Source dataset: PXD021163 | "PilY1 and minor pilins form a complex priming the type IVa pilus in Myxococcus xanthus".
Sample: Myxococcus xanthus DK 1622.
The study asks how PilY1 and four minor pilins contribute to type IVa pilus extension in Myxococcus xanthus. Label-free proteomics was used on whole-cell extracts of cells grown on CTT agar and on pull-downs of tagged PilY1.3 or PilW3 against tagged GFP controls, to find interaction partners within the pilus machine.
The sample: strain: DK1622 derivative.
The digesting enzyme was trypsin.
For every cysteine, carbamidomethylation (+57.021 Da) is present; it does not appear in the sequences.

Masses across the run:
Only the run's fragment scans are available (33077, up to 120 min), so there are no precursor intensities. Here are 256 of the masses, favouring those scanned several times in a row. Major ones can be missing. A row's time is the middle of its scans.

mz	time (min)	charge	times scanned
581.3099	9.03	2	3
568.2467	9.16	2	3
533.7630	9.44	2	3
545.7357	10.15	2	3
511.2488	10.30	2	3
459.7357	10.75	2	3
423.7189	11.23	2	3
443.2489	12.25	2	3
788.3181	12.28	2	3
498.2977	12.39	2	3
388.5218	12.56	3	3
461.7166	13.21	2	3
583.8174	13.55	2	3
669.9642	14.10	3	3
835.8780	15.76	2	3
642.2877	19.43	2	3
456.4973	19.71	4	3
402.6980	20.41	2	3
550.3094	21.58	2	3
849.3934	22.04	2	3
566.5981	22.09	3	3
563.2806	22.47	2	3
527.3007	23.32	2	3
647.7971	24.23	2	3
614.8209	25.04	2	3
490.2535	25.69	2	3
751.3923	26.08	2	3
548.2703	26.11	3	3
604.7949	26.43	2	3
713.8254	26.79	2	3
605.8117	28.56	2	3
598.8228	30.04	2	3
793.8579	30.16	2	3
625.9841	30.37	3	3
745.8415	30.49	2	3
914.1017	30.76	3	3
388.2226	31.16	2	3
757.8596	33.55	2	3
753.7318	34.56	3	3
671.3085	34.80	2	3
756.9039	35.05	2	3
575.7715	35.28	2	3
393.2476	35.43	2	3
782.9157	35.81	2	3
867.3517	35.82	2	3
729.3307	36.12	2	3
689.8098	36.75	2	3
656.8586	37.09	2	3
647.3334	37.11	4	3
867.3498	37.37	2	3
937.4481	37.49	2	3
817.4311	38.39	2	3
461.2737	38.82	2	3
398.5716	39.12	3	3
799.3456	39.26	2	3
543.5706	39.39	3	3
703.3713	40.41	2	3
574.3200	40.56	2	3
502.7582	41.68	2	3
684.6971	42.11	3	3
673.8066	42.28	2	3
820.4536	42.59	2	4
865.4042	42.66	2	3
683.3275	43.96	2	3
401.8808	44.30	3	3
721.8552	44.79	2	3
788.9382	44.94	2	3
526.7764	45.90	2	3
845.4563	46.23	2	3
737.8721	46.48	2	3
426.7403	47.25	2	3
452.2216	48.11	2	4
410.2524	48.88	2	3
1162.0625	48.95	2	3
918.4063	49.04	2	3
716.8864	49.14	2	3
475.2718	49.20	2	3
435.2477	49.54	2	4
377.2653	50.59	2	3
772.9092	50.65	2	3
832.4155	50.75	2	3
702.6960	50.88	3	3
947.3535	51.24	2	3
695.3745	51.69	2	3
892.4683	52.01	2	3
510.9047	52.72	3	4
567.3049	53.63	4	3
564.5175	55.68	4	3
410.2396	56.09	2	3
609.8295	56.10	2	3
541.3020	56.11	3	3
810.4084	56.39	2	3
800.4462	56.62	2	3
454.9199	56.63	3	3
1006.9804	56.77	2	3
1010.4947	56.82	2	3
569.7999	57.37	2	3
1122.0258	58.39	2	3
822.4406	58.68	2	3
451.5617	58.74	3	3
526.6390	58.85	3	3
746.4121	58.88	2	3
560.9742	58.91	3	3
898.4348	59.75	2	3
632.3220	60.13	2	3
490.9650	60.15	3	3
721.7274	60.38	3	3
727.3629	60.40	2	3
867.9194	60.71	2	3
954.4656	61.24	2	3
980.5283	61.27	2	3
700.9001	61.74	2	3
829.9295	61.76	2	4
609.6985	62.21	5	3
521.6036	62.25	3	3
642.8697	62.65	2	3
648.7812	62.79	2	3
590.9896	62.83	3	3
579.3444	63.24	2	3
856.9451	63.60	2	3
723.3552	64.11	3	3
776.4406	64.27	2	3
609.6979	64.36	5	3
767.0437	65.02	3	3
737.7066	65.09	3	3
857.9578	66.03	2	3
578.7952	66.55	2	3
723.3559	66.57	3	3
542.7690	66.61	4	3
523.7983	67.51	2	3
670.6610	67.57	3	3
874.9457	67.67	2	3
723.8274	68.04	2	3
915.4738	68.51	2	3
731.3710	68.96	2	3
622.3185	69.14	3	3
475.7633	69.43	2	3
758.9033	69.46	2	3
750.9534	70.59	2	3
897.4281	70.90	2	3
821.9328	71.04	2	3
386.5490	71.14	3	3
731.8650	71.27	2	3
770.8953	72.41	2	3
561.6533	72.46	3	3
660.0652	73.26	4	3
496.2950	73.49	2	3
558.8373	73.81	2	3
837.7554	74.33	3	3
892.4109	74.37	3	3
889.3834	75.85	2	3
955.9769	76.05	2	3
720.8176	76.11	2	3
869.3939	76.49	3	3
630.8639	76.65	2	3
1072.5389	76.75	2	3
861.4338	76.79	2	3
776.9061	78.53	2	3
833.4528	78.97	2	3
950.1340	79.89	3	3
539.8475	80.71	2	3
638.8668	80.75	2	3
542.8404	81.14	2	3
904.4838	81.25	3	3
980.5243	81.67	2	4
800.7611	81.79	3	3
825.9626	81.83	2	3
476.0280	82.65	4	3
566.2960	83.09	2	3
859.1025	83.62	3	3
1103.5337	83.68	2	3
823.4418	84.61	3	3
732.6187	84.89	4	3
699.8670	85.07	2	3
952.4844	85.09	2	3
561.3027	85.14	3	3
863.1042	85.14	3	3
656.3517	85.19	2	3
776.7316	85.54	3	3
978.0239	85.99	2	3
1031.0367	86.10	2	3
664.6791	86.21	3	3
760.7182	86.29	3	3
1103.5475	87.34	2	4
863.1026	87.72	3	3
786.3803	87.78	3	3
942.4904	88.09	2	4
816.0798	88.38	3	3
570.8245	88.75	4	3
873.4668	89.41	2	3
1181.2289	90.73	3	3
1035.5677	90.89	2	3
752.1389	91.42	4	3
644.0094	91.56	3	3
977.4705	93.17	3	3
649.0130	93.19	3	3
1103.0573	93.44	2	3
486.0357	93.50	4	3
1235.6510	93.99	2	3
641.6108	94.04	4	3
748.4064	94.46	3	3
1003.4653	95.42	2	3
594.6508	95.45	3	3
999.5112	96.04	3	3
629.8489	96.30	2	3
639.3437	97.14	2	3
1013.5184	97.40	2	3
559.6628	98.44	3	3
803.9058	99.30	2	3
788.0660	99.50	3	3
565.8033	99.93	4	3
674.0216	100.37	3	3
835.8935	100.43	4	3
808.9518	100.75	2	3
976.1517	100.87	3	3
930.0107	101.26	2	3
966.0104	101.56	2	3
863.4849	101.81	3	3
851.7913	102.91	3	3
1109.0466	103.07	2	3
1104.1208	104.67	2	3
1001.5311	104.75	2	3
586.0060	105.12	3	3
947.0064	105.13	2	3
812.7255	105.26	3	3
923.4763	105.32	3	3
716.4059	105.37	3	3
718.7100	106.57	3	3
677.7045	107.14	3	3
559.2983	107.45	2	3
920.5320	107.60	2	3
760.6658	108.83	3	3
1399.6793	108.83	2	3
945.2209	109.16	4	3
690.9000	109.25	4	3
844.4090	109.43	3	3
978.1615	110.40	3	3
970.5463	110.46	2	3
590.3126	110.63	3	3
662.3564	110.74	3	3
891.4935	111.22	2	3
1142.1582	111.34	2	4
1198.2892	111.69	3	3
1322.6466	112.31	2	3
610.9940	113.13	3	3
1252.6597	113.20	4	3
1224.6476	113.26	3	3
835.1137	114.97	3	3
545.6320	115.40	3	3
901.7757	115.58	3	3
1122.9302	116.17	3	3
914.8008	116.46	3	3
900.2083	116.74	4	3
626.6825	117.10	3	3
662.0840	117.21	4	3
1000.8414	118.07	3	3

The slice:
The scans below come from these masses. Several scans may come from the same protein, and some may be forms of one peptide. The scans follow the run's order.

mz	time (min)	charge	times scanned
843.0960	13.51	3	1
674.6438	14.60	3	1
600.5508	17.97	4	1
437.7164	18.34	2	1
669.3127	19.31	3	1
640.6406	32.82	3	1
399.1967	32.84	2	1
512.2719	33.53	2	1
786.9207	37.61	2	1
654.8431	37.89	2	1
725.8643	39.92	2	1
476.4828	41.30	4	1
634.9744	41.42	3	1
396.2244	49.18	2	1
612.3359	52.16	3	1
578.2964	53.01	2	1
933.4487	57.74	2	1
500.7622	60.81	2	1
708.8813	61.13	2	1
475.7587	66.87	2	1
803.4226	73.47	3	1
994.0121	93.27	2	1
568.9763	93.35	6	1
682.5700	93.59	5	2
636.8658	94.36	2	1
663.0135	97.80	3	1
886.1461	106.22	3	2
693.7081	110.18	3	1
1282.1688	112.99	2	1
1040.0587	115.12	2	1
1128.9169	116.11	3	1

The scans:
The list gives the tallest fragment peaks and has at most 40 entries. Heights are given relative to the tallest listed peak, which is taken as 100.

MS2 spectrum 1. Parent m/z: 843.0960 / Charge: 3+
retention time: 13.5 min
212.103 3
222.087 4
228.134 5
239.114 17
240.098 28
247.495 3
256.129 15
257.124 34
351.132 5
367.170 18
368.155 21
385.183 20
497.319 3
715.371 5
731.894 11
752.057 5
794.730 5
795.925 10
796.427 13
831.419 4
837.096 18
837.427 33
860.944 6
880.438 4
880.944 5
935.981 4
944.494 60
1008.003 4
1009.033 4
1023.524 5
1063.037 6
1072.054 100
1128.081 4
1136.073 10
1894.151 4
Proposed peptides: {"QQQPGTPAEGAPQQEQAQRPPRK": "90%"}
Identified fragments: 239.114: b(2)-H2O; 240.098: b(2)-NH3; 256.129: internal PGT; 257.124: b(2); 367.170: b(3)-H2O; 368.155: b(3)-NH3; 385.183: b(3); 497.319: y(4); 731.894: y(12)++; 795.925: y(14)++; 796.427: y(14)++ M+1; 837.096: precursor-H2O+++; 837.427: precursor-NH3+++; 935.981: y(17)-NH3++; 944.494: y(17)++; 1023.524: y(19)++; 1063.037: y(20)-H2O++; 1072.054: y(20)++; 1136.073: y(21)++

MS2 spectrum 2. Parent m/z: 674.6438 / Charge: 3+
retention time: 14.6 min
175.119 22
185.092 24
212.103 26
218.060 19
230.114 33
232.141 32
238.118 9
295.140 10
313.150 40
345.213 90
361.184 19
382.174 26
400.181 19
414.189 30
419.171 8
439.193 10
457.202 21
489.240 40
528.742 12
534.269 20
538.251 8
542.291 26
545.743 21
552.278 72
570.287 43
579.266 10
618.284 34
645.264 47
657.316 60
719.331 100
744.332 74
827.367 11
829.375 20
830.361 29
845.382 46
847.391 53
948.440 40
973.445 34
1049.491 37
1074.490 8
Proposed peptides: {"M(+15.99)DRPEVTQTTQTEQEGR": "99%"}
Identified fragments: 175.119: y(1); 212.103: internal TQ-H2O; 230.114: internal TQ; 232.141: y(2); 361.184: y(3); 414.189: b(7)-H2O++; 419.171: b(3); 489.240: y(4); 528.742: b(9)-H2O++; 579.266: b(10)-H2O++; 618.284: y(5); 645.264: b(5); 719.331: y(6); 744.332: b(6); 827.367: b(7)-H2O; 829.375: y(7)-H2O; 830.361: y(7)-NH3; 845.382: b(7); 847.391: y(7); 948.440: y(8); 973.445: b(8); 1049.491: y(9); 1074.490: b(9)

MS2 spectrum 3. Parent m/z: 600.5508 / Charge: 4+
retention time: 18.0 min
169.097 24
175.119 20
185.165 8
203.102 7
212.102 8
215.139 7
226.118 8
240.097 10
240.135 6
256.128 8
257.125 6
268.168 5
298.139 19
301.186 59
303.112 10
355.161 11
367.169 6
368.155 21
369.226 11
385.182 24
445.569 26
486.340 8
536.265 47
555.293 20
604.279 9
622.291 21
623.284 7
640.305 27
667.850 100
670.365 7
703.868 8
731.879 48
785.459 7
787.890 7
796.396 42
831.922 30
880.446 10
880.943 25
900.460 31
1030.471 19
Compared with scan 1, the neutral mass is about 128.09 Da lighter. The peaks in common include scan 1's b(2) and b(3). Moved by the same mass, divided by the ion's charge: scan 1's y(4) to 369.226 (y(3) here), y(12)++ to 667.850 (y(11)++ here), y(14)++ to 731.879 (y(13)++ here), y(17)++ to 880.446 (y(16)++ here).
Proposed peptides: {"QQQPGTPAEGAPQQEQAQRPPR": "90%"}
Identified fragments: 169.097: internal PA; 175.119: y(1); 226.118: internal QP; 240.097: b(2)-NH3; 256.128: internal PGT; 257.125: b(2); 298.139: internal PAE; 355.161: internal PAEG; 367.169: b(3)-H2O; 368.155: b(3)-NH3; 369.226: y(3); 385.182: b(3); 445.569: y(11)+++; 555.293: y(9)++; 622.291: b(6)-H2O; 623.284: b(6)-NH3; 640.305: b(6); 667.850: y(11)++; 731.879: y(13)++; 787.890: y(14)-NH3++; 796.396: y(14)++; 831.922: y(15)++; 880.446: y(16)++

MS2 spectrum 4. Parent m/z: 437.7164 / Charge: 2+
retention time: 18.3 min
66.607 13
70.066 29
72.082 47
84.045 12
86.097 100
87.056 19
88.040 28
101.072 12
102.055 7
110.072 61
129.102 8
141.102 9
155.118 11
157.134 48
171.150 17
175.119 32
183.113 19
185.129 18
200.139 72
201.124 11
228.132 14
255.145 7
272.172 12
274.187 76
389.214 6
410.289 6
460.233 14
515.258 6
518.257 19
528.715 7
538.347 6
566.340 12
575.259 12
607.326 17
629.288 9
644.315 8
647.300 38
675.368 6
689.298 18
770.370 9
Proposed peptides: {"NLEEDVR": "99%"}
Identified fragments: 72.082: imm V; 84.045: imm E-H2O; 86.097: imm L/I; 87.056: a(1); 88.040: imm D; 102.055: imm E; 175.119: y(1); 200.139: a(2); 228.132: b(2); 274.187: y(2); 389.214: y(3); 518.257: y(4); 629.288: y(5)-H2O; 647.300: y(5)

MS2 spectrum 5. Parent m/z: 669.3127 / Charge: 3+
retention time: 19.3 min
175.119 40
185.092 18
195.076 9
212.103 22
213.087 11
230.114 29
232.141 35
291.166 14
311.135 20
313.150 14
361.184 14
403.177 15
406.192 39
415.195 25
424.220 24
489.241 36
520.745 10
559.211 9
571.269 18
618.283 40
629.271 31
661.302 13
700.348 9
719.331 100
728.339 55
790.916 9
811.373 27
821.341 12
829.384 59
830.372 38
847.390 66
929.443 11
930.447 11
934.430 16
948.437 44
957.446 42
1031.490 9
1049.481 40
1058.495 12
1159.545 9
Compared with scan 2, the neutral mass is about 15.99 Da lighter. Recurring here: that scan's y(2), y(3), y(4), y(5), y(6), y(7), y(8) and y(9). Moved by the same mass: scan 2's b(3) to 403.177, b(5) to 629.271, b(6) to 728.339, b(7) to 829.384, b(8) to 957.446.
Proposed peptides: {"MDRPEVTQTTQTEQEGR": "99%"}
Identified fragments: 175.119: y(1); 212.103: internal TQ-H2O; 230.114: internal TQ; 232.141: y(2); 361.184: y(3); 403.177: b(3); 406.192: b(7)-H2O++; 415.195: b(7)++; 489.241: y(4); 520.745: b(9)-H2O++; 571.269: b(10)-H2O++; 618.283: y(5); 629.271: b(5); 700.348: a(6); 719.331: y(6); 728.339: b(6); 811.373: b(7)-H2O; 829.384: b(7); 830.372: y(7)-NH3; 847.390: y(7); 948.437: y(8); 957.446: b(8); 1049.481: y(9); 1058.495: b(9); 1159.545: b(10)

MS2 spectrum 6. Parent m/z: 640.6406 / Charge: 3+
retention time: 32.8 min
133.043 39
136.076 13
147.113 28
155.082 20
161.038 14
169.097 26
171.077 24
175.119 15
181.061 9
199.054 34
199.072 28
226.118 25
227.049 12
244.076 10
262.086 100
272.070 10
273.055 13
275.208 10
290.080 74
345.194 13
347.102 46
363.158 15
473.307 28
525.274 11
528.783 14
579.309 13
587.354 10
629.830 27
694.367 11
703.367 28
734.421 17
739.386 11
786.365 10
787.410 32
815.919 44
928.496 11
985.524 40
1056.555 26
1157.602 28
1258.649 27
Proposed peptides: {"CEGPAFTTAGGHFNPTKK": "99%"}
Identified fragments: 133.043: a(1); 147.113: y(1); 155.082: internal GP; 169.097: internal PA; 226.118: internal GPA; 262.086: a(2); 272.070: b(2)-H2O; 275.208: y(2); 290.080: b(2); 347.102: b(3); 473.307: y(4); 525.274: y(15)+++; 528.783: y(10)++; 579.309: y(11)++; 587.354: y(5); 629.830: y(12)++; 694.367: y(13)-H2O++; 703.367: y(13)++; 734.421: y(6); 787.410: y(15)++; 815.919: y(16)++; 928.496: y(8); 985.524: y(9); 1056.555: y(10); 1157.602: y(11); 1258.649: y(12)

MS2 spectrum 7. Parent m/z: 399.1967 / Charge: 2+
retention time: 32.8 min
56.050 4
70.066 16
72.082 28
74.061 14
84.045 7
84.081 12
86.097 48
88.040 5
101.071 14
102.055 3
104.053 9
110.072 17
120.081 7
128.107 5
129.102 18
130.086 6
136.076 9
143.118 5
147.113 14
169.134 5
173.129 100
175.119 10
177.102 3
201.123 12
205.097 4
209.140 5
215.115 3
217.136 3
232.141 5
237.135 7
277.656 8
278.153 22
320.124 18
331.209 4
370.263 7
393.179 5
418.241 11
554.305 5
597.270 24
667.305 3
Proposed peptides: {"TVGFDMK": "99%"}
Identified fragments: 72.082: imm V; 74.061: a(1); 84.081: imm K-NH3; 88.040: imm D; 104.053: imm M; 120.081: imm F; 129.102: y(1)-H2O; 130.086: y(1)-NH3; 147.113: y(1); 173.129: a(2); 177.102: internal GF-CO; 201.123: b(2); 205.097: internal GF; 278.153: y(2); 320.124: internal GFD; 393.179: y(3); 597.270: y(5)

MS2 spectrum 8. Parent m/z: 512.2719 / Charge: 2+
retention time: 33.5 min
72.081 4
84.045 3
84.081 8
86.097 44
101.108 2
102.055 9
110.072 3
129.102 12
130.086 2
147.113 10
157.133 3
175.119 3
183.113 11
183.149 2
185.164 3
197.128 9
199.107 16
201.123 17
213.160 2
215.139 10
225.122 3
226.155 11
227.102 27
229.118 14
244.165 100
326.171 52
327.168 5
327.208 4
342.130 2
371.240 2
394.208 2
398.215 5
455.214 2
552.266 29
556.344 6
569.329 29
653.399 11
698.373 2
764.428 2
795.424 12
Proposed peptides: {"LDPEPLDPK": "99%"}
Identified fragments: 84.045: imm E-H2O; 84.081: imm K-NH3; 86.097: imm L/I; 101.108: imm K; 102.055: imm E; 129.102: y(1)-H2O; 130.086: y(1)-NH3; 147.113: y(1); 199.107: internal PE-CO; 201.123: a(2); 226.155: y(2)-H2O; 227.102: internal PE; 229.118: b(2); 244.165: y(2); 326.171: b(3); 342.130: internal DPE; 398.215: y(7)++; 455.214: b(4); 552.266: b(5); 569.329: y(5); 698.373: y(6); 795.424: y(7)

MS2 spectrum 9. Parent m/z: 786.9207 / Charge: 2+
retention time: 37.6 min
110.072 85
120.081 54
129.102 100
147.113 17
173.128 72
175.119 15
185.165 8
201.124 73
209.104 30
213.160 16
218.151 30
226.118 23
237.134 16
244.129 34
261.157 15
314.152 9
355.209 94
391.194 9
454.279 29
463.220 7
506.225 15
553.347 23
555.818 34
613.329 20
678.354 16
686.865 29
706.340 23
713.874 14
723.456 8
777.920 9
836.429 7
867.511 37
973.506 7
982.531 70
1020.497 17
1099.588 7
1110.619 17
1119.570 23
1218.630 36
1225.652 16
Proposed peptides: {"SLFDKDGSAVVVHAK": "99%"}
Identified fragments: 110.072: imm H; 120.081: imm F; 129.102: y(1)-H2O; 147.113: y(1); 173.128: a(2); 201.124: b(2); 209.104: internal HA; 218.151: y(2); 237.134: internal VH; 244.129: internal DK; 355.209: y(3); 454.279: y(4); 463.220: b(4); 506.225: internal FDKD; 553.347: y(5); 555.818: y(11)++; 613.329: y(12)++; 678.354: b(13)++; 686.865: y(13)++; 706.340: b(6); 713.874: b(14)++; 723.456: y(7); 777.920: precursor-H2O++; 867.511: y(9); 982.531: y(10); 1020.497: b(10); 1110.619: y(11); 1119.570: b(11); 1218.630: b(12); 1225.652: y(12)

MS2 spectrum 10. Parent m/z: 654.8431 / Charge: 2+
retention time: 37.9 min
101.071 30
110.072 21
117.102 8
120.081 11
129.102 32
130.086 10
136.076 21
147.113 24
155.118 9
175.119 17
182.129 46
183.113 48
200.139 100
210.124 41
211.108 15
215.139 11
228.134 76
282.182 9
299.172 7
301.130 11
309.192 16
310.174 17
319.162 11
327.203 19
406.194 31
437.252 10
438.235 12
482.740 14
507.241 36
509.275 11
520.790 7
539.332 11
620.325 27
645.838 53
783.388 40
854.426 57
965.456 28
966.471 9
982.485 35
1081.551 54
Proposed peptides: {"QVVQAYLTSGDK": "99%"}
Identified fragments: 101.071: a(1); 129.102: y(1)-H2O; 130.086: y(1)-NH3; 136.076: imm Y; 147.113: y(1); 200.139: a(2); 210.124: b(2)-H2O; 211.108: b(2)-NH3; 215.139: internal LT; 228.134: b(2); 299.172: internal VQA; 309.192: b(3)-H2O; 310.174: b(3)-NH3; 319.162: y(3); 327.203: b(3); 406.194: y(4); 437.252: b(4)-H2O; 438.235: b(4)-NH3; 482.740: y(9)-H2O++; 507.241: y(5); 509.275: b(5)-NH3; 620.325: y(6); 645.838: precursor-H2O++; 783.388: y(7); 854.426: y(8); 965.456: y(9)-NH3; 982.485: y(9); 1081.551: y(10)

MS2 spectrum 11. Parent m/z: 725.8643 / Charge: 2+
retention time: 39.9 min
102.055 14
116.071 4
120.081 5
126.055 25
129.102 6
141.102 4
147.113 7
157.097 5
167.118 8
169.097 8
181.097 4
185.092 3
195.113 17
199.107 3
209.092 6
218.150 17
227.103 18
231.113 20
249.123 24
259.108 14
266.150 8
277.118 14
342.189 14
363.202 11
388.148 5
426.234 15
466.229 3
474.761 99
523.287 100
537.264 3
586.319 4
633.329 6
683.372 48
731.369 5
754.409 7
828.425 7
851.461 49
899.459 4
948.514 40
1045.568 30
Proposed peptides: {"EFEPPPAPPAAEAK": "99%"}
Identified fragments: 102.055: a(1); 120.081: imm F; 129.102: y(1)-H2O; 141.102: internal PA-CO; 147.113: y(1); 167.118: internal PP-CO; 169.097: internal PA; 195.113: internal PP; 199.107: internal EP-CO; 209.092: internal EP-H2O; 218.150: y(2); 227.103: internal EP; 249.123: a(2); 259.108: b(2)-H2O; 266.150: internal PPA; 277.118: b(2); 342.189: y(7)++; 363.202: internal PPPA; 388.148: b(3)-H2O; 426.234: y(9)++; 466.229: internal PPAAE; 474.761: y(10)++; 523.287: y(11)++; 537.264: internal PPAAEA; 586.319: y(6); 683.372: y(7); 754.409: y(8); 851.461: y(9); 948.514: y(10); 1045.568: y(11)

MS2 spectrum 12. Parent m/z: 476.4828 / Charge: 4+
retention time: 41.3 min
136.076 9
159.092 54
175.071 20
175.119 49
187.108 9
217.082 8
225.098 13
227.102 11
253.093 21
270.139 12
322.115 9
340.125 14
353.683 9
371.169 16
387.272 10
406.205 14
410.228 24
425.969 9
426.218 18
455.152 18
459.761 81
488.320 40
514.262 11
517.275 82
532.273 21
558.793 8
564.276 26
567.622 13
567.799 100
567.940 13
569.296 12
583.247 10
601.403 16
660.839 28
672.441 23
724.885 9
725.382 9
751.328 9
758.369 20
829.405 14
Proposed peptides: {"DSHDKWTDVVRPYER": "99%"}
Identified fragments: 136.076: imm Y; 159.092: imm W; 175.071: a(2); 175.119: y(1); 217.082: internal TD; 225.098: internal SH; 253.093: internal HD; 322.115: b(3)-H2O; 340.125: b(3); 410.228: y(6)++; 425.969: y(13)++++; 426.218: y(13)++++ M+1; 455.152: b(4); 459.761: y(7)++; 517.275: y(8)++; 558.793: y(9)-H2O++; 564.276: y(4); 567.622: y(13)+++; 567.799: y(9)++; 583.247: b(5); 660.839: y(10)++; 724.885: y(11)++; 725.382: y(11)++ M+1
Probably co-isolated: KGASTSPEALTLVR/3 at m/z 477.27, with 387.272: y(3); 488.320: y(4); 532.273: b(6); 601.403: y(5); 672.441: y(6); 758.369: b(8); 829.405: b(9)

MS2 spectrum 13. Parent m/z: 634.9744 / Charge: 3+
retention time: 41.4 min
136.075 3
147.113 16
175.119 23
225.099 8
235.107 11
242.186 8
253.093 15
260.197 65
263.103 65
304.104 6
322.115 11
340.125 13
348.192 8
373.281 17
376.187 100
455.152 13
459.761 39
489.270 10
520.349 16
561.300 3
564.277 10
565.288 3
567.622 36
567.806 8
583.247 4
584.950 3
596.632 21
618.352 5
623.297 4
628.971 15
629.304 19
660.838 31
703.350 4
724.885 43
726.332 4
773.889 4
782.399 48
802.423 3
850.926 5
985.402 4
Same neutral mass as scan 12, in a different charge state and at about the same time. The peaks in common include that scan's b(4), b(5), y(1), y(4), y(7)++, y(10)++, y(11)++ and y(13)+++.
Proposed peptides: {"DSHDKWTDVVRPYER": "99%"}
Identified fragments: 136.075: imm Y; 175.119: y(1); 225.099: internal SH; 253.093: internal HD; 322.115: b(3)-H2O; 340.125: b(3); 455.152: b(4); 459.761: y(7)++; 564.277: y(4); 567.622: y(13)+++; 583.247: b(5); 596.632: y(14)+++; 628.971: precursor-H2O+++; 629.304: precursor-NH3+++; 660.838: y(10)++; 703.350: y(5)-NH3; 724.885: y(11)++; 773.889: y(12)-NH3++; 782.399: y(12)++; 802.423: y(6)-NH3; 850.926: y(13)++; 985.402: b(8)

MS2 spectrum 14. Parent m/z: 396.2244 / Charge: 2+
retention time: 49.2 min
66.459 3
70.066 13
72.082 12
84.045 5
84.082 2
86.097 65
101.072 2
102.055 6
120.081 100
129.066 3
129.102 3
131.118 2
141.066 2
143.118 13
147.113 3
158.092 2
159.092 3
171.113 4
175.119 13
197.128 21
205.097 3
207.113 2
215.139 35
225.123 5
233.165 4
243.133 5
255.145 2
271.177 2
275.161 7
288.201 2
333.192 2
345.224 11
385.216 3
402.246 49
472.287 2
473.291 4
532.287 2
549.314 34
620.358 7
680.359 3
Proposed peptides: {"ELFGGLR": "99%"}
Identified fragments: 84.045: imm E-H2O; 86.097: imm L/I; 102.055: a(1); 120.081: imm F; 143.118: internal GL-CO; 158.092: y(1)-NH3; 171.113: internal GL; 175.119: y(1); 205.097: internal FG; 215.139: a(2); 225.123: b(2)-H2O; 243.133: b(2); 271.177: y(2)-NH3; 275.161: y(5)++; 288.201: y(2); 345.224: y(3); 385.216: y(4)-NH3; 402.246: y(4); 532.287: y(5)-NH3; 549.314: y(5)

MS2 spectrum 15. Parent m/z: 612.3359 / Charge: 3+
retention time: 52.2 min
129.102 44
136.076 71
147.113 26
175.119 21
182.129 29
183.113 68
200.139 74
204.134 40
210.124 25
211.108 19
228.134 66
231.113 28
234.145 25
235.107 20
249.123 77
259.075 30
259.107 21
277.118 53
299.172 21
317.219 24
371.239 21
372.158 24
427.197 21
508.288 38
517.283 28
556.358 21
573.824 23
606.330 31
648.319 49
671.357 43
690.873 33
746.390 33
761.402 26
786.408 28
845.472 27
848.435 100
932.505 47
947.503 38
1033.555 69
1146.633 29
Against scan 10, this peptide measures about 526.31 Da heavier. The peaks in common include scan 10's b(2) and y(1). Moved by the same mass: scan 10's y(3) to 845.472 (y(8) here), y(4) to 932.505 (y(9) here), y(5) to 1033.555 (y(10) here), y(6) to 1146.633 (y(11) here).
Proposed peptides: {"QVVQAYLTSGDKVELGK": "99%"}
Identified fragments: 129.102: y(1)-H2O; 136.076: imm Y; 147.113: y(1); 200.139: a(2); 204.134: y(2); 210.124: b(2)-H2O; 211.108: b(2)-NH3; 228.134: b(2); 235.107: internal AY; 299.172: internal VQA; 317.219: y(3); 508.288: b(5)-H2O; 517.283: y(10)++; 573.824: y(11)++; 606.330: precursor-H2O+++; 671.357: b(6)-H2O; 690.873: y(13)++; 746.390: y(14)-NH3++; 845.472: y(8); 932.505: y(9); 1033.555: y(10); 1146.633: y(11)

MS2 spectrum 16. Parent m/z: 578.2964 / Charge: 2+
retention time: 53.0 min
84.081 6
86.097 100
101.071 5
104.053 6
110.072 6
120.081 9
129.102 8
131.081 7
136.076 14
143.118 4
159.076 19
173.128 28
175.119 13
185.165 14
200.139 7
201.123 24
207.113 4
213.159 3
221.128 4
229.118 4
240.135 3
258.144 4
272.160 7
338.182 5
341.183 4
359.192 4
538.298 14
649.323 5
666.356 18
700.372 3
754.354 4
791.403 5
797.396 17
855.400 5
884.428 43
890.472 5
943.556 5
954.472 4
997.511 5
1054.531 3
Proposed peptides: {"TGLSMQSLYR": "99%"}
Identified fragments: 86.097: imm L/I; 101.071: imm Q; 104.053: imm M; 131.081: a(2); 136.076: imm Y; 159.076: b(2); 173.128: internal LS-CO; 175.119: y(1); 201.123: internal LS; 240.135: internal GLS-H2O; 258.144: internal GLS; 272.160: b(3); 338.182: y(2); 341.183: b(4)-H2O; 359.192: b(4); 538.298: y(4); 649.323: y(5)-NH3; 666.356: y(5); 797.396: y(6); 884.428: y(7); 997.511: y(8); 1054.531: y(9)

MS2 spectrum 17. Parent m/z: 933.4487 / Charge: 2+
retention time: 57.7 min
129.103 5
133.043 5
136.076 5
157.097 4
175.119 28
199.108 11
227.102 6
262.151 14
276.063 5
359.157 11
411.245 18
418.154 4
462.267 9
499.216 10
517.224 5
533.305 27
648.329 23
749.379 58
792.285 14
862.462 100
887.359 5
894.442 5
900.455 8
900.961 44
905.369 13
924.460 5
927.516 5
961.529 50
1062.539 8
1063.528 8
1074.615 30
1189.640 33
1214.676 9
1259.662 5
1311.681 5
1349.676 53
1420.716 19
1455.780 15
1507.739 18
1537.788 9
Proposed peptides: {"VGSDSACDLVLTDATVSR": "99%"}
Identified fragments: 129.103: a(2); 133.043: imm C(cam); 157.097: b(2); 175.119: y(1); 262.151: y(2); 276.063: internal CD; 359.157: b(4); 462.267: y(4); 499.216: b(6)-H2O; 517.224: b(6); 533.305: y(5); 648.329: y(6); 749.379: y(7); 792.285: b(8); 862.462: y(8); 887.359: b(9)-H2O; 905.369: b(9); 961.529: y(9); 1074.615: y(10); 1189.640: y(11); 1349.676: y(12); 1420.716: y(13); 1507.739: y(14)

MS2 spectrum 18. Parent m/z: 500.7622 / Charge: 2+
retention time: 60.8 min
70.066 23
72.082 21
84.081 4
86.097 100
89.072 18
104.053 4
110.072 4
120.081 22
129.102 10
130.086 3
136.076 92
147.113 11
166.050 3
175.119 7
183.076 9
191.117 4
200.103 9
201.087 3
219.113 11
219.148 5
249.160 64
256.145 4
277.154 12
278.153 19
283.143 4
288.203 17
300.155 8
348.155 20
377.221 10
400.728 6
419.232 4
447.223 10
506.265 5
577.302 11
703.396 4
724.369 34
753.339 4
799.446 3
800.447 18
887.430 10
Proposed peptides: {"LYFAEVMK": "99%"}
Identified fragments: 72.082: imm V; 84.081: imm K-NH3; 86.097: imm L/I; 104.053: imm M; 120.081: imm F; 129.102: y(1)-H2O; 130.086: y(1)-NH3; 136.076: imm Y; 147.113: y(1); 183.076: internal AE-H2O; 191.117: internal FA-CO; 201.087: internal AE; 219.113: internal FA; 249.160: a(2); 277.154: b(2); 278.153: y(2); 300.155: internal AEV; 348.155: internal FAE; 377.221: y(3); 447.223: internal FAEV; 506.265: y(4); 577.302: y(5); 724.369: y(6); 887.430: y(7)

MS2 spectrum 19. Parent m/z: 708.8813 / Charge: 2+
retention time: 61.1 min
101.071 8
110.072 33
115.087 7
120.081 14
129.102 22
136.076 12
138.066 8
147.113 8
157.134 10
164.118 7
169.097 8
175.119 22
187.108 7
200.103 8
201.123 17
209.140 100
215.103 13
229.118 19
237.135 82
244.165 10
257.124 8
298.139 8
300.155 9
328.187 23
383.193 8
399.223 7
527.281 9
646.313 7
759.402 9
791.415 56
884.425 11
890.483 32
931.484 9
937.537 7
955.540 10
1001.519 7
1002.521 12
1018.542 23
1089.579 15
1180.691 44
Proposed peptides: {"VDLAQVGNAQVFR": "99%"}
Identified fragments: 101.071: imm Q; 120.081: imm F; 175.119: y(1); 187.108: a(2); 215.103: b(2); 300.155: internal DLA; 328.187: b(3); 399.223: b(4); 527.281: b(5); 791.415: y(7); 890.483: y(8); 1001.519: y(9)-NH3; 1018.542: y(9); 1089.579: y(10)

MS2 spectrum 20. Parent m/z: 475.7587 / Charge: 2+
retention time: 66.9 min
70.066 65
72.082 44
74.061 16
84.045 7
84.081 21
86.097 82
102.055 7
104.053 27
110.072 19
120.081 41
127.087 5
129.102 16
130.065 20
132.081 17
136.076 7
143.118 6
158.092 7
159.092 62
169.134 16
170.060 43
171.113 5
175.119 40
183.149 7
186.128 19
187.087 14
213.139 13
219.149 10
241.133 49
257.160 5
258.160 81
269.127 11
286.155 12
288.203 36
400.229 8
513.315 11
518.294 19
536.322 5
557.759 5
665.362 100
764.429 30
Proposed peptides: {"WVFTELR": "99%"}
Identified fragments: 72.082: imm V; 74.061: imm T; 84.045: imm E-H2O; 86.097: imm L/I; 102.055: imm E; 120.081: imm F; 158.092: y(1)-NH3; 159.092: imm W; 175.119: y(1); 258.160: a(2); 286.155: b(2); 288.203: y(2); 518.294: y(4); 665.362: y(5); 764.429: y(6)

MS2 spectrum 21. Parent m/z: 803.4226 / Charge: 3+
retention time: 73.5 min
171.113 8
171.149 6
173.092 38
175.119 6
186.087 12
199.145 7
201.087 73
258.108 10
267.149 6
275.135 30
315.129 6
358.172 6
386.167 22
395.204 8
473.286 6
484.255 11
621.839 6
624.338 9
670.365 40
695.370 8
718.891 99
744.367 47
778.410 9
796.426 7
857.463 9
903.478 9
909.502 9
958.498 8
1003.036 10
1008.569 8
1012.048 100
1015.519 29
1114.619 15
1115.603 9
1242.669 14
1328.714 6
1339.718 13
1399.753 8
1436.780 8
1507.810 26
Proposed peptides: {"AEGQPPTTQVATLVGTLPYHEAK": "90%"}
Identified fragments: 171.113: internal VA; 173.092: a(2); 186.087: internal GQ; 201.087: b(2); 258.108: b(3); 315.129: internal EGQ; 358.172: a(4); 386.167: b(4); 484.255: y(4); 624.338: internal PPTTQV; 744.367: y(6); 958.498: y(8); 1003.036: y(19)-H2O++; 1012.048: y(19)++; 1015.519: y(9); 1328.714: y(12); 1399.753: y(13)

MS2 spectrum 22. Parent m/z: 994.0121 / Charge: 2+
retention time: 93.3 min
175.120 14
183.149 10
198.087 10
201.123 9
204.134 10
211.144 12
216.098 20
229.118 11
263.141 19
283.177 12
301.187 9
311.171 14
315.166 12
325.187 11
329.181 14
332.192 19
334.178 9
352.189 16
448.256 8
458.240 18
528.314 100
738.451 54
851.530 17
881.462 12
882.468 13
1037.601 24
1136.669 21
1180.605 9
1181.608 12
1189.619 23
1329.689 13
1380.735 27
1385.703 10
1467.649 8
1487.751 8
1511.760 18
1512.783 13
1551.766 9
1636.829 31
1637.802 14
Proposed peptides: {"GGTLFMDEVGELPLPVQGK": "99%"}
Identified fragments: 183.149: internal LP-CO; 198.087: b(3)-H2O; 201.123: internal EV-CO; 204.134: y(2); 211.144: internal LP; 216.098: b(3); 229.118: internal EV; 301.187: a(4); 311.171: b(4)-H2O; 315.166: y(3)-NH3; 325.187: internal PVQ; 329.181: b(4); 332.192: y(3); 458.240: b(5)-H2O; 528.314: y(5); 738.451: y(7); 851.530: y(8); 1037.601: y(10); 1136.669: y(11); 1380.735: y(13); 1511.760: y(14)

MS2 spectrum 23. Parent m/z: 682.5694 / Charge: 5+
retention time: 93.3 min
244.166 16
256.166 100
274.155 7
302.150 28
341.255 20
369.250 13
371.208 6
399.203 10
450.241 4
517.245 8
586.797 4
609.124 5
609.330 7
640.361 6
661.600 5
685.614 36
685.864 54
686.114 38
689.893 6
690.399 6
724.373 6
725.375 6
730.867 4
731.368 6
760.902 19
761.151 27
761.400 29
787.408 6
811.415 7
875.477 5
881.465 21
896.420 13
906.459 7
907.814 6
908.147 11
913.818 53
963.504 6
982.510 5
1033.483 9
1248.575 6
Proposed peptides: {"ALAIPGFPPLLEQHLTHLVISQHGDAQHGSPK": "90%"}
Identified fragments: 244.166: y(2); 256.166: b(3); 302.150: internal PGF; 341.255: a(4); 369.250: b(4); 399.203: internal PGFP; 517.245: y(10)++; 724.373: y(7); 730.867: y(14)++; 731.368: y(14)++ M+1; 787.408: y(15)++; 811.415: y(22)+++; 881.465: y(24)+++; 896.420: y(9); 906.459: y(17)++; 913.818: y(25)+++; 1033.483: y(10); 1248.575: y(12)

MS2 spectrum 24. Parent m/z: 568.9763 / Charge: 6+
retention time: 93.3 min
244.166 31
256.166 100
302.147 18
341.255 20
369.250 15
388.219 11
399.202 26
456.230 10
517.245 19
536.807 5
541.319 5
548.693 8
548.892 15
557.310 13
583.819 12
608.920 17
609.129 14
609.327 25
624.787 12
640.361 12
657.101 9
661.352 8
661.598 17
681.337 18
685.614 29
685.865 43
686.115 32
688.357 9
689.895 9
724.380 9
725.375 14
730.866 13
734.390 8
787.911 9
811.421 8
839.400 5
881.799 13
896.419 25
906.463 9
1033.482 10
Same neutral mass as scan 23, in a different charge state and at about the same time. Recurring here: scan 23's y(2), y(7), y(9), y(10), y(10)++, y(14)++, y(17)++ and y(22)+++.
Proposed peptides: {"ALAIPGFPPLLEQHLTHLVISQHGDAQHGSPK": "90%"}
Identified fragments: 244.166: y(2); 256.166: b(3); 302.147: internal PGF; 341.255: a(4); 369.250: b(4); 388.219: y(4); 399.202: internal PGFP; 517.245: y(10)++; 624.787: y(12)++; 681.337: y(13)++; 724.380: y(7); 730.866: y(14)++; 811.421: y(22)+++; 839.400: y(8); 896.419: y(9); 906.463: y(17)++; 1033.482: y(10)

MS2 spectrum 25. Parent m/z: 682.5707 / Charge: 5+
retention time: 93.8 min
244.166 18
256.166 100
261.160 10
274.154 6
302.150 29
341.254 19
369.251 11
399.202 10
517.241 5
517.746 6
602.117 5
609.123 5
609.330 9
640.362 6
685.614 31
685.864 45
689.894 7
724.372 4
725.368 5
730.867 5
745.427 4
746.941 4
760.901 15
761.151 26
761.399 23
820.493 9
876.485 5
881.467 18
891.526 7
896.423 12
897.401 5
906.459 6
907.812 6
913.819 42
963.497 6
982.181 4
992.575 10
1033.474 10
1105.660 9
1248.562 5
Same neutral mass as scan 24, at another charge and at about the same time. Recurring here: that scan's b(4), y(2), y(7), y(9), y(10), y(10)++, y(14)++ and y(17)++.
Proposed peptides: {"ALAIPGFPPLLEQHLTHLVISQHGDAQHGSPK": "90%"}
Identified fragments: 244.166: y(2); 256.166: b(3); 302.150: internal PGF; 341.254: a(4); 369.251: b(4); 399.202: internal PGFP; 517.241: y(10)++; 517.746: y(10)++ M+1; 724.372: y(7); 730.867: y(14)++; 881.467: y(24)+++; 896.423: y(9); 906.459: y(17)++; 913.819: y(25)+++; 1033.474: y(10); 1248.562: y(12)

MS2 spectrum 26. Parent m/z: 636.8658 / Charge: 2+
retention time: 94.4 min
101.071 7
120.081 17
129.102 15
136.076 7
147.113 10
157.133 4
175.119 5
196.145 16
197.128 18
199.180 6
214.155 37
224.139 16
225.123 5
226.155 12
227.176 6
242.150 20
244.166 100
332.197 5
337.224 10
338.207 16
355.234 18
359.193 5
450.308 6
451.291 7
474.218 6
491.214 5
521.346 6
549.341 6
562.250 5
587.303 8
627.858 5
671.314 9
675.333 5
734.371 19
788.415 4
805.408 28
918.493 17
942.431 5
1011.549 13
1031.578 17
Proposed peptides: {"QLLLAFLDDPK": "99%"}
Identified fragments: 101.071: a(1); 120.081: imm F; 129.102: y(1)-H2O; 147.113: y(1); 199.180: internal LL-CO; 214.155: a(2); 224.139: b(2)-H2O; 225.123: b(2)-NH3; 226.155: y(2)-H2O; 227.176: internal LL; 242.150: b(2); 244.166: y(2); 332.197: internal LAF; 337.224: b(3)-H2O; 338.207: b(3)-NH3; 355.234: b(3); 359.193: y(3); 450.308: b(4)-H2O; 451.291: b(4)-NH3; 474.218: y(4); 491.214: internal FLDD; 521.346: b(5)-H2O; 587.303: y(5); 627.858: precursor-H2O++; 734.371: y(6); 805.408: y(7); 918.493: y(8); 1011.549: b(9)-H2O; 1031.578: y(9)

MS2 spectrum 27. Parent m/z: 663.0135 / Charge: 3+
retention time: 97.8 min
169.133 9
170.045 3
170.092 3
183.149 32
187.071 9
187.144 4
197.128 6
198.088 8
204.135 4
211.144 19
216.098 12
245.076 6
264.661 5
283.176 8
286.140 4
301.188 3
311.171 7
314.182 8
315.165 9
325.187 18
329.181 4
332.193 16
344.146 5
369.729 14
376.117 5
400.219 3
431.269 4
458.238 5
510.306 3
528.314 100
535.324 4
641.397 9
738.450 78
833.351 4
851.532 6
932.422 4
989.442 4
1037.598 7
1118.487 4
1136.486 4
The same neutral mass as scan 22, in a different charge state, but 5 min later. The peaks in common include scan 22's b(3), b(4), y(2), y(3), y(5), y(7), y(8) and y(10).
Proposed peptides: {"GGTLFMDEVGELPLPVQGK": "99%"}
Identified fragments: 169.133: internal PV-CO; 183.149: internal LP-CO; 187.071: internal GE; 197.128: internal PV; 198.088: b(3)-H2O; 204.135: y(2); 211.144: internal LP; 216.098: b(3); 245.076: internal DE; 264.661: y(5)++; 286.140: internal EVG; 301.188: a(4); 311.171: b(4)-H2O; 314.182: y(3)-H2O; 315.165: y(3)-NH3; 325.187: internal PVQ; 329.181: b(4); 332.193: y(3); 344.146: internal DEV; 369.729: y(7)++; 376.117: internal MDE; 458.238: b(5)-H2O; 528.314: y(5); 535.324: internal PLPVQ; 641.397: y(6); 738.450: y(7); 833.351: b(8)-H2O; 851.532: y(8); 932.422: b(9)-H2O; 989.442: b(10)-H2O; 1037.598: y(10); 1118.487: b(11)-H2O; 1136.486: b(11)

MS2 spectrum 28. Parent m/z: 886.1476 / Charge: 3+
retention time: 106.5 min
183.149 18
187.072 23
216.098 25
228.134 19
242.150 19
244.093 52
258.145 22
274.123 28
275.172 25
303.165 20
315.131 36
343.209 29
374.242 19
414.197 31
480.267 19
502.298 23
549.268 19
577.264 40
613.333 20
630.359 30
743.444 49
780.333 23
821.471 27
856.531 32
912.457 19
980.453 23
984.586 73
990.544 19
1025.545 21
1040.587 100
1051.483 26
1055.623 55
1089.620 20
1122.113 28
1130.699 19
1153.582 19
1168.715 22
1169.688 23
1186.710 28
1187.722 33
Proposed peptides: {"VADQYPMADRDLLLAGALLQQVQK": "90%"}
Identified fragments: 187.072: internal AD; 216.098: internal DQ-CO; 228.134: internal QV; 242.150: internal LQ; 244.093: internal DQ; 258.145: a(3); 275.172: y(2); 315.131: internal ADQ; 374.242: y(3); 414.197: b(4); 502.298: y(4); 549.268: a(5); 577.264: b(5); 613.333: y(5)-NH3; 630.359: y(5); 743.444: y(6); 856.531: y(7); 984.586: y(9); 1040.587: y(19)++; 1055.623: y(10); 1122.113: y(20)++; 1168.715: y(11)

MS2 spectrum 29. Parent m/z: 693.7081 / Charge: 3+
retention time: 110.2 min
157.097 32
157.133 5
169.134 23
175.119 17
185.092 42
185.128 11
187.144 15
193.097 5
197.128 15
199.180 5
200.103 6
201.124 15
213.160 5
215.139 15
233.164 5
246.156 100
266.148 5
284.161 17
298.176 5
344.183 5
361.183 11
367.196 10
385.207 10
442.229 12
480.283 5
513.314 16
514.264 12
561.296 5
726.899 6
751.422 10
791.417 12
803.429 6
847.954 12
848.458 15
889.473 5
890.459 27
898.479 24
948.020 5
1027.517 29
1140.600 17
Proposed peptides: {"SPVTLEAQIIHSLESLDAR": "99%"}
Identified fragments: 157.097: a(2); 169.134: internal PV-CO; 175.119: y(1); 185.092: b(2); 187.144: internal TL-CO; 197.128: internal PV; 200.103: internal AQ; 201.124: internal VT; 215.139: internal TL; 246.156: y(2); 266.148: b(3)-H2O; 284.161: b(3); 298.176: internal PVT; 344.183: internal TLE; 361.183: y(3); 367.196: b(4)-H2O; 385.207: b(4); 442.229: internal LEAQ; 480.283: b(5)-H2O; 514.264: y(9)++; 561.296: y(5); 726.899: y(13)++; 791.417: y(14)++; 803.429: y(7); 847.954: y(15)++; 848.458: y(15)++ M+1; 889.473: y(16)-H2O++; 890.459: y(8); 898.479: y(16)++; 948.020: y(17)++; 1027.517: y(9); 1140.600: y(10)

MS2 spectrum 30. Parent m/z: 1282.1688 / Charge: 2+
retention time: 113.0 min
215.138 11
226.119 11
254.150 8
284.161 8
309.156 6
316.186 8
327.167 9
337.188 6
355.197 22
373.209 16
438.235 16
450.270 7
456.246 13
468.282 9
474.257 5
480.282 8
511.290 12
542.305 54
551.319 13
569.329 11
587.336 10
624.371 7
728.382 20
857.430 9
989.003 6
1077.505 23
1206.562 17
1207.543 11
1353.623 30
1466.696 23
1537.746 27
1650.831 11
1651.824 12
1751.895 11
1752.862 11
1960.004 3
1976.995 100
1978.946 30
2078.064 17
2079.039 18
Proposed peptides: {"ASITLTPQTLALFEGYEWPGNVR": "99%"}
Identified fragments: 215.138: internal IT; 226.119: internal PQ; 254.150: b(3)-H2O; 309.156: internal TPQ-H2O; 316.186: internal TLT; 327.167: internal TPQ; 355.197: b(4)-H2O; 373.209: b(4); 468.282: b(5)-H2O; 511.290: internal PQTLA; 542.305: y(5); 569.329: b(6)-H2O; 587.336: b(6); 624.371: internal PQTLAL; 728.382: y(6); 857.430: y(7); 989.003: y(17)++; 1077.505: y(9); 1206.562: y(10); 1353.623: y(11); 1466.696: y(12); 1537.746: y(13); 1650.831: y(14); 1651.824: y(14) M+1; 1751.895: y(15); 1976.995: y(17); 2078.064: y(18)

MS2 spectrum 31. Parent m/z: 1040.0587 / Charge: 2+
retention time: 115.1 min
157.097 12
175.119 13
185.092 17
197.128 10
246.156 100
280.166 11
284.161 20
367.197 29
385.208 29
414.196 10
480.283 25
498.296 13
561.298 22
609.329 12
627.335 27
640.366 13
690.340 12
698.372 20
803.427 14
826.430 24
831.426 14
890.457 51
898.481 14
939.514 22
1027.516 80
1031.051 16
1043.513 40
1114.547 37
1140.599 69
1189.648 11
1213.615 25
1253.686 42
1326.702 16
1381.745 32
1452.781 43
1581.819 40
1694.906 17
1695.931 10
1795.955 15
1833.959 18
The same neutral mass as scan 29, at another charge, but 5 min later. The peaks in common include scan 29's y(1), y(2), y(5), y(7), y(8), y(9), y(10) and y(16)++.
Proposed peptides: {"SPVTLEAQIIHSLESLDAR": "99%"}
Identified fragments: 157.097: a(2); 175.119: y(1); 185.092: b(2); 197.128: internal PV; 246.156: y(2); 284.161: b(3); 367.197: b(4)-H2O; 385.208: b(4); 480.283: b(5)-H2O; 498.296: b(5); 561.298: y(5); 609.329: b(6)-H2O; 627.335: b(6); 690.340: y(6); 698.372: b(7); 803.427: y(7); 826.430: b(8); 890.457: y(8); 898.481: y(16)++; 939.514: b(9); 1027.516: y(9); 1031.051: precursor-H2O++; 1140.599: y(10); 1189.648: b(11); 1253.686: y(11); 1381.745: y(12); 1452.781: y(13); 1581.819: y(14); 1694.906: y(15); 1795.955: y(16); 1833.959: b(17)

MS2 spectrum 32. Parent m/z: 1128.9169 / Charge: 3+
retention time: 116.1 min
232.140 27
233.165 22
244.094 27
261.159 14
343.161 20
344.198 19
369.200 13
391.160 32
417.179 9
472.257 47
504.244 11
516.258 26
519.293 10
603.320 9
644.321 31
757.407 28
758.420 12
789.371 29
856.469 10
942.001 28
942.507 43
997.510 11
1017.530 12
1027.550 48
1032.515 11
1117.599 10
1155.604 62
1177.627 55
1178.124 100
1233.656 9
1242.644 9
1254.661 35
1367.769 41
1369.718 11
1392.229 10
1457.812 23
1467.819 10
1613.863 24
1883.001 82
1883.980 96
Proposed peptides: {"IFDQVDALEPVFQPGDFVLVQGNVIQFHGR": "99%"}
Identified fragments: 232.140: y(2); 233.165: a(2); 244.094: internal DQ; 261.159: b(2); 343.161: internal DQV; 344.198: internal PVF; 369.200: y(3); 391.160: internal FDQ; 417.179: internal PGDF; 472.257: internal PVFQ; 504.244: b(4); 516.258: y(4); 603.320: b(5); 644.321: y(5); 757.407: y(6); 789.371: b(7); 856.469: y(7); 942.001: y(17)++; 942.507: y(17)++ M+1; 997.510: y(18)-NH3++; 1027.550: y(9); 1155.604: y(10); 1177.627: y(21)++; 1178.124: y(21)++ M+1; 1233.656: y(22)-NH3++; 1254.661: y(11); 1367.769: y(12); 1613.863: y(14); 1883.001: y(17)

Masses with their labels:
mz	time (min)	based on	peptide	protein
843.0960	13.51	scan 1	QQQPGTPAEGAPQQEQAQRPPRK	OB-fold nucleic acid binding domain protein (Q1D8J8)
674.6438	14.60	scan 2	M(+15.99)DRPEVTQTTQTEQEGR	Sigma-54 dependent transcriptional regulator, Fis family (Q1D2R7)
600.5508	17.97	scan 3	QQQPGTPAEGAPQQEQAQRPPR	OB-fold nucleic acid binding domain protein (Q1D8J8)
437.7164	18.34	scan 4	NLEEDVR	Sigma-54 dependent transcriptional regulator, Fis family (Q1D2R7)
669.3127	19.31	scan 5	MDRPEVTQTTQTEQEGR	Sigma-54 dependent transcriptional regulator, Fis family (Q1D2R7)
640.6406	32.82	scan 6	CEGPAFTTAGGHFNPTKK	sodC
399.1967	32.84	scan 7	TVGFDMK	Sigma-54 dependent transcriptional regulator, Fis family (Q1D2R7)
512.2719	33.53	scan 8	LDPEPLDPK	OB-fold nucleic acid binding domain protein (Q1D8J8)
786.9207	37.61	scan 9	SLFDKDGSAVVVHAK	sodC
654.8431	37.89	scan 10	QVVQAYLTSGDK	Sigma-54 dependent transcriptional regulator, Fis family (Q1D2R7)
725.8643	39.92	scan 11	EFEPPPAPPAAEAK	OB-fold nucleic acid binding domain protein (Q1D8J8)
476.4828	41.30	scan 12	DSHDKWTDVVRPYER	OB-fold nucleic acid binding domain protein (Q1D8J8)
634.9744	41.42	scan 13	DSHDKWTDVVRPYER	OB-fold nucleic acid binding domain protein (Q1D8J8)
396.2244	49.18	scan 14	ELFGGLR	Sigma-54 dependent transcriptional regulator, Fis family (Q1D2R7)
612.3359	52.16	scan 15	QVVQAYLTSGDKVELGK	Sigma-54 dependent transcriptional regulator, Fis family (Q1D2R7)
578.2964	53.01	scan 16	TGLSMQSLYR	Sigma-54 dependent transcriptional regulator, Fis family (Q1D2R7)
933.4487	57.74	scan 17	VGSDSACDLVLTDATVSR	Sigma-54 dependent transcriptional regulator, Fis family (Q1D2R7)
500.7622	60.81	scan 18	LYFAEVMK	Sigma-54 dependent transcriptional regulator, Fis family (Q1D2R7)
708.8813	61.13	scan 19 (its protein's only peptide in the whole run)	VDLAQVGNAQVFR	Immunity MXAN-0049 protein domain-containing protein (Q1DG22) (rests on one peptide)
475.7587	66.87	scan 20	WVFTELR	Sigma-54 dependent transcriptional regulator, Fis family (Q1D2R7)
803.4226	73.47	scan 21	AEGQPPTTQVATLVGTLPYHEAK	Sigma-54 dependent transcriptional regulator, Fis family (Q1D2R7)
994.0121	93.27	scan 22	GGTLFMDEVGELPLPVQGK	Sigma-54 dependent transcriptional regulator, Fis family (Q1D2R7)
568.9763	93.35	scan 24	ALAIPGFPPLLEQHLTHLVISQHGDAQHGSPK	OB-fold nucleic acid binding domain protein (Q1D8J8)
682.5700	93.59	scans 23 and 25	ALAIPGFPPLLEQHLTHLVISQHGDAQHGSPK	OB-fold nucleic acid binding domain protein (Q1D8J8)
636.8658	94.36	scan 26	QLLLAFLDDPK	OB-fold nucleic acid binding domain protein (Q1D8J8)
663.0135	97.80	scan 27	GGTLFMDEVGELPLPVQGK	Sigma-54 dependent transcriptional regulator, Fis family (Q1D2R7)
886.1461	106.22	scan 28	VADQYPMADRDLLLAGALLQQVQK	OB-fold nucleic acid binding domain protein (Q1D8J8)
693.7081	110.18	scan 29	SPVTLEAQIIHSLESLDAR	OB-fold nucleic acid binding domain protein (Q1D8J8)
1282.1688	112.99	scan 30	ASITLTPQTLALFEGYEWPGNVR	Sigma-54 dependent transcriptional regulator, Fis family (Q1D2R7)
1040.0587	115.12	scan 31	SPVTLEAQIIHSLESLDAR	OB-fold nucleic acid binding domain protein (Q1D8J8)
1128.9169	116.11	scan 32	IFDQVDALEPVFQPGDFVLVQGNVIQFHGR	OB-fold nucleic acid binding domain protein (Q1D8J8)

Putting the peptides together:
- Scans 1, 3, 8, 11, 12, 13, 23, 24, 25, 26, 28, 29, 31 and 32: 10 peptides of OB-fold nucleic acid binding domain protein (MXAN_2808, Q1D8J8). These scans cover residues 54-83, 94-116, 176-186, 222-245, 273-323, 334-348 and 384-406 of its 466 residues.
- Scans 2, 4, 5, 7, 10, 14, 15, 16, 17, 18, 20, 21, 22, 27 and 30: 13 peptides of Sigma-54 dependent transcriptional regulator, Fis family (MXAN_4899, Q1D2R7). These scans cover residues 1-17, 49-66, 95-111, 145-151, 204-210, 228-246, 277-283, 325-347, 378-400, 410-424 and 430-439 of its 459 residues.
- Scans 6 and 9: 2 peptides of Superoxide dismutase [Cu-Zn] (sodC, Q1D024). These scans cover residues 97-114 and 154-168 of its 192 residues.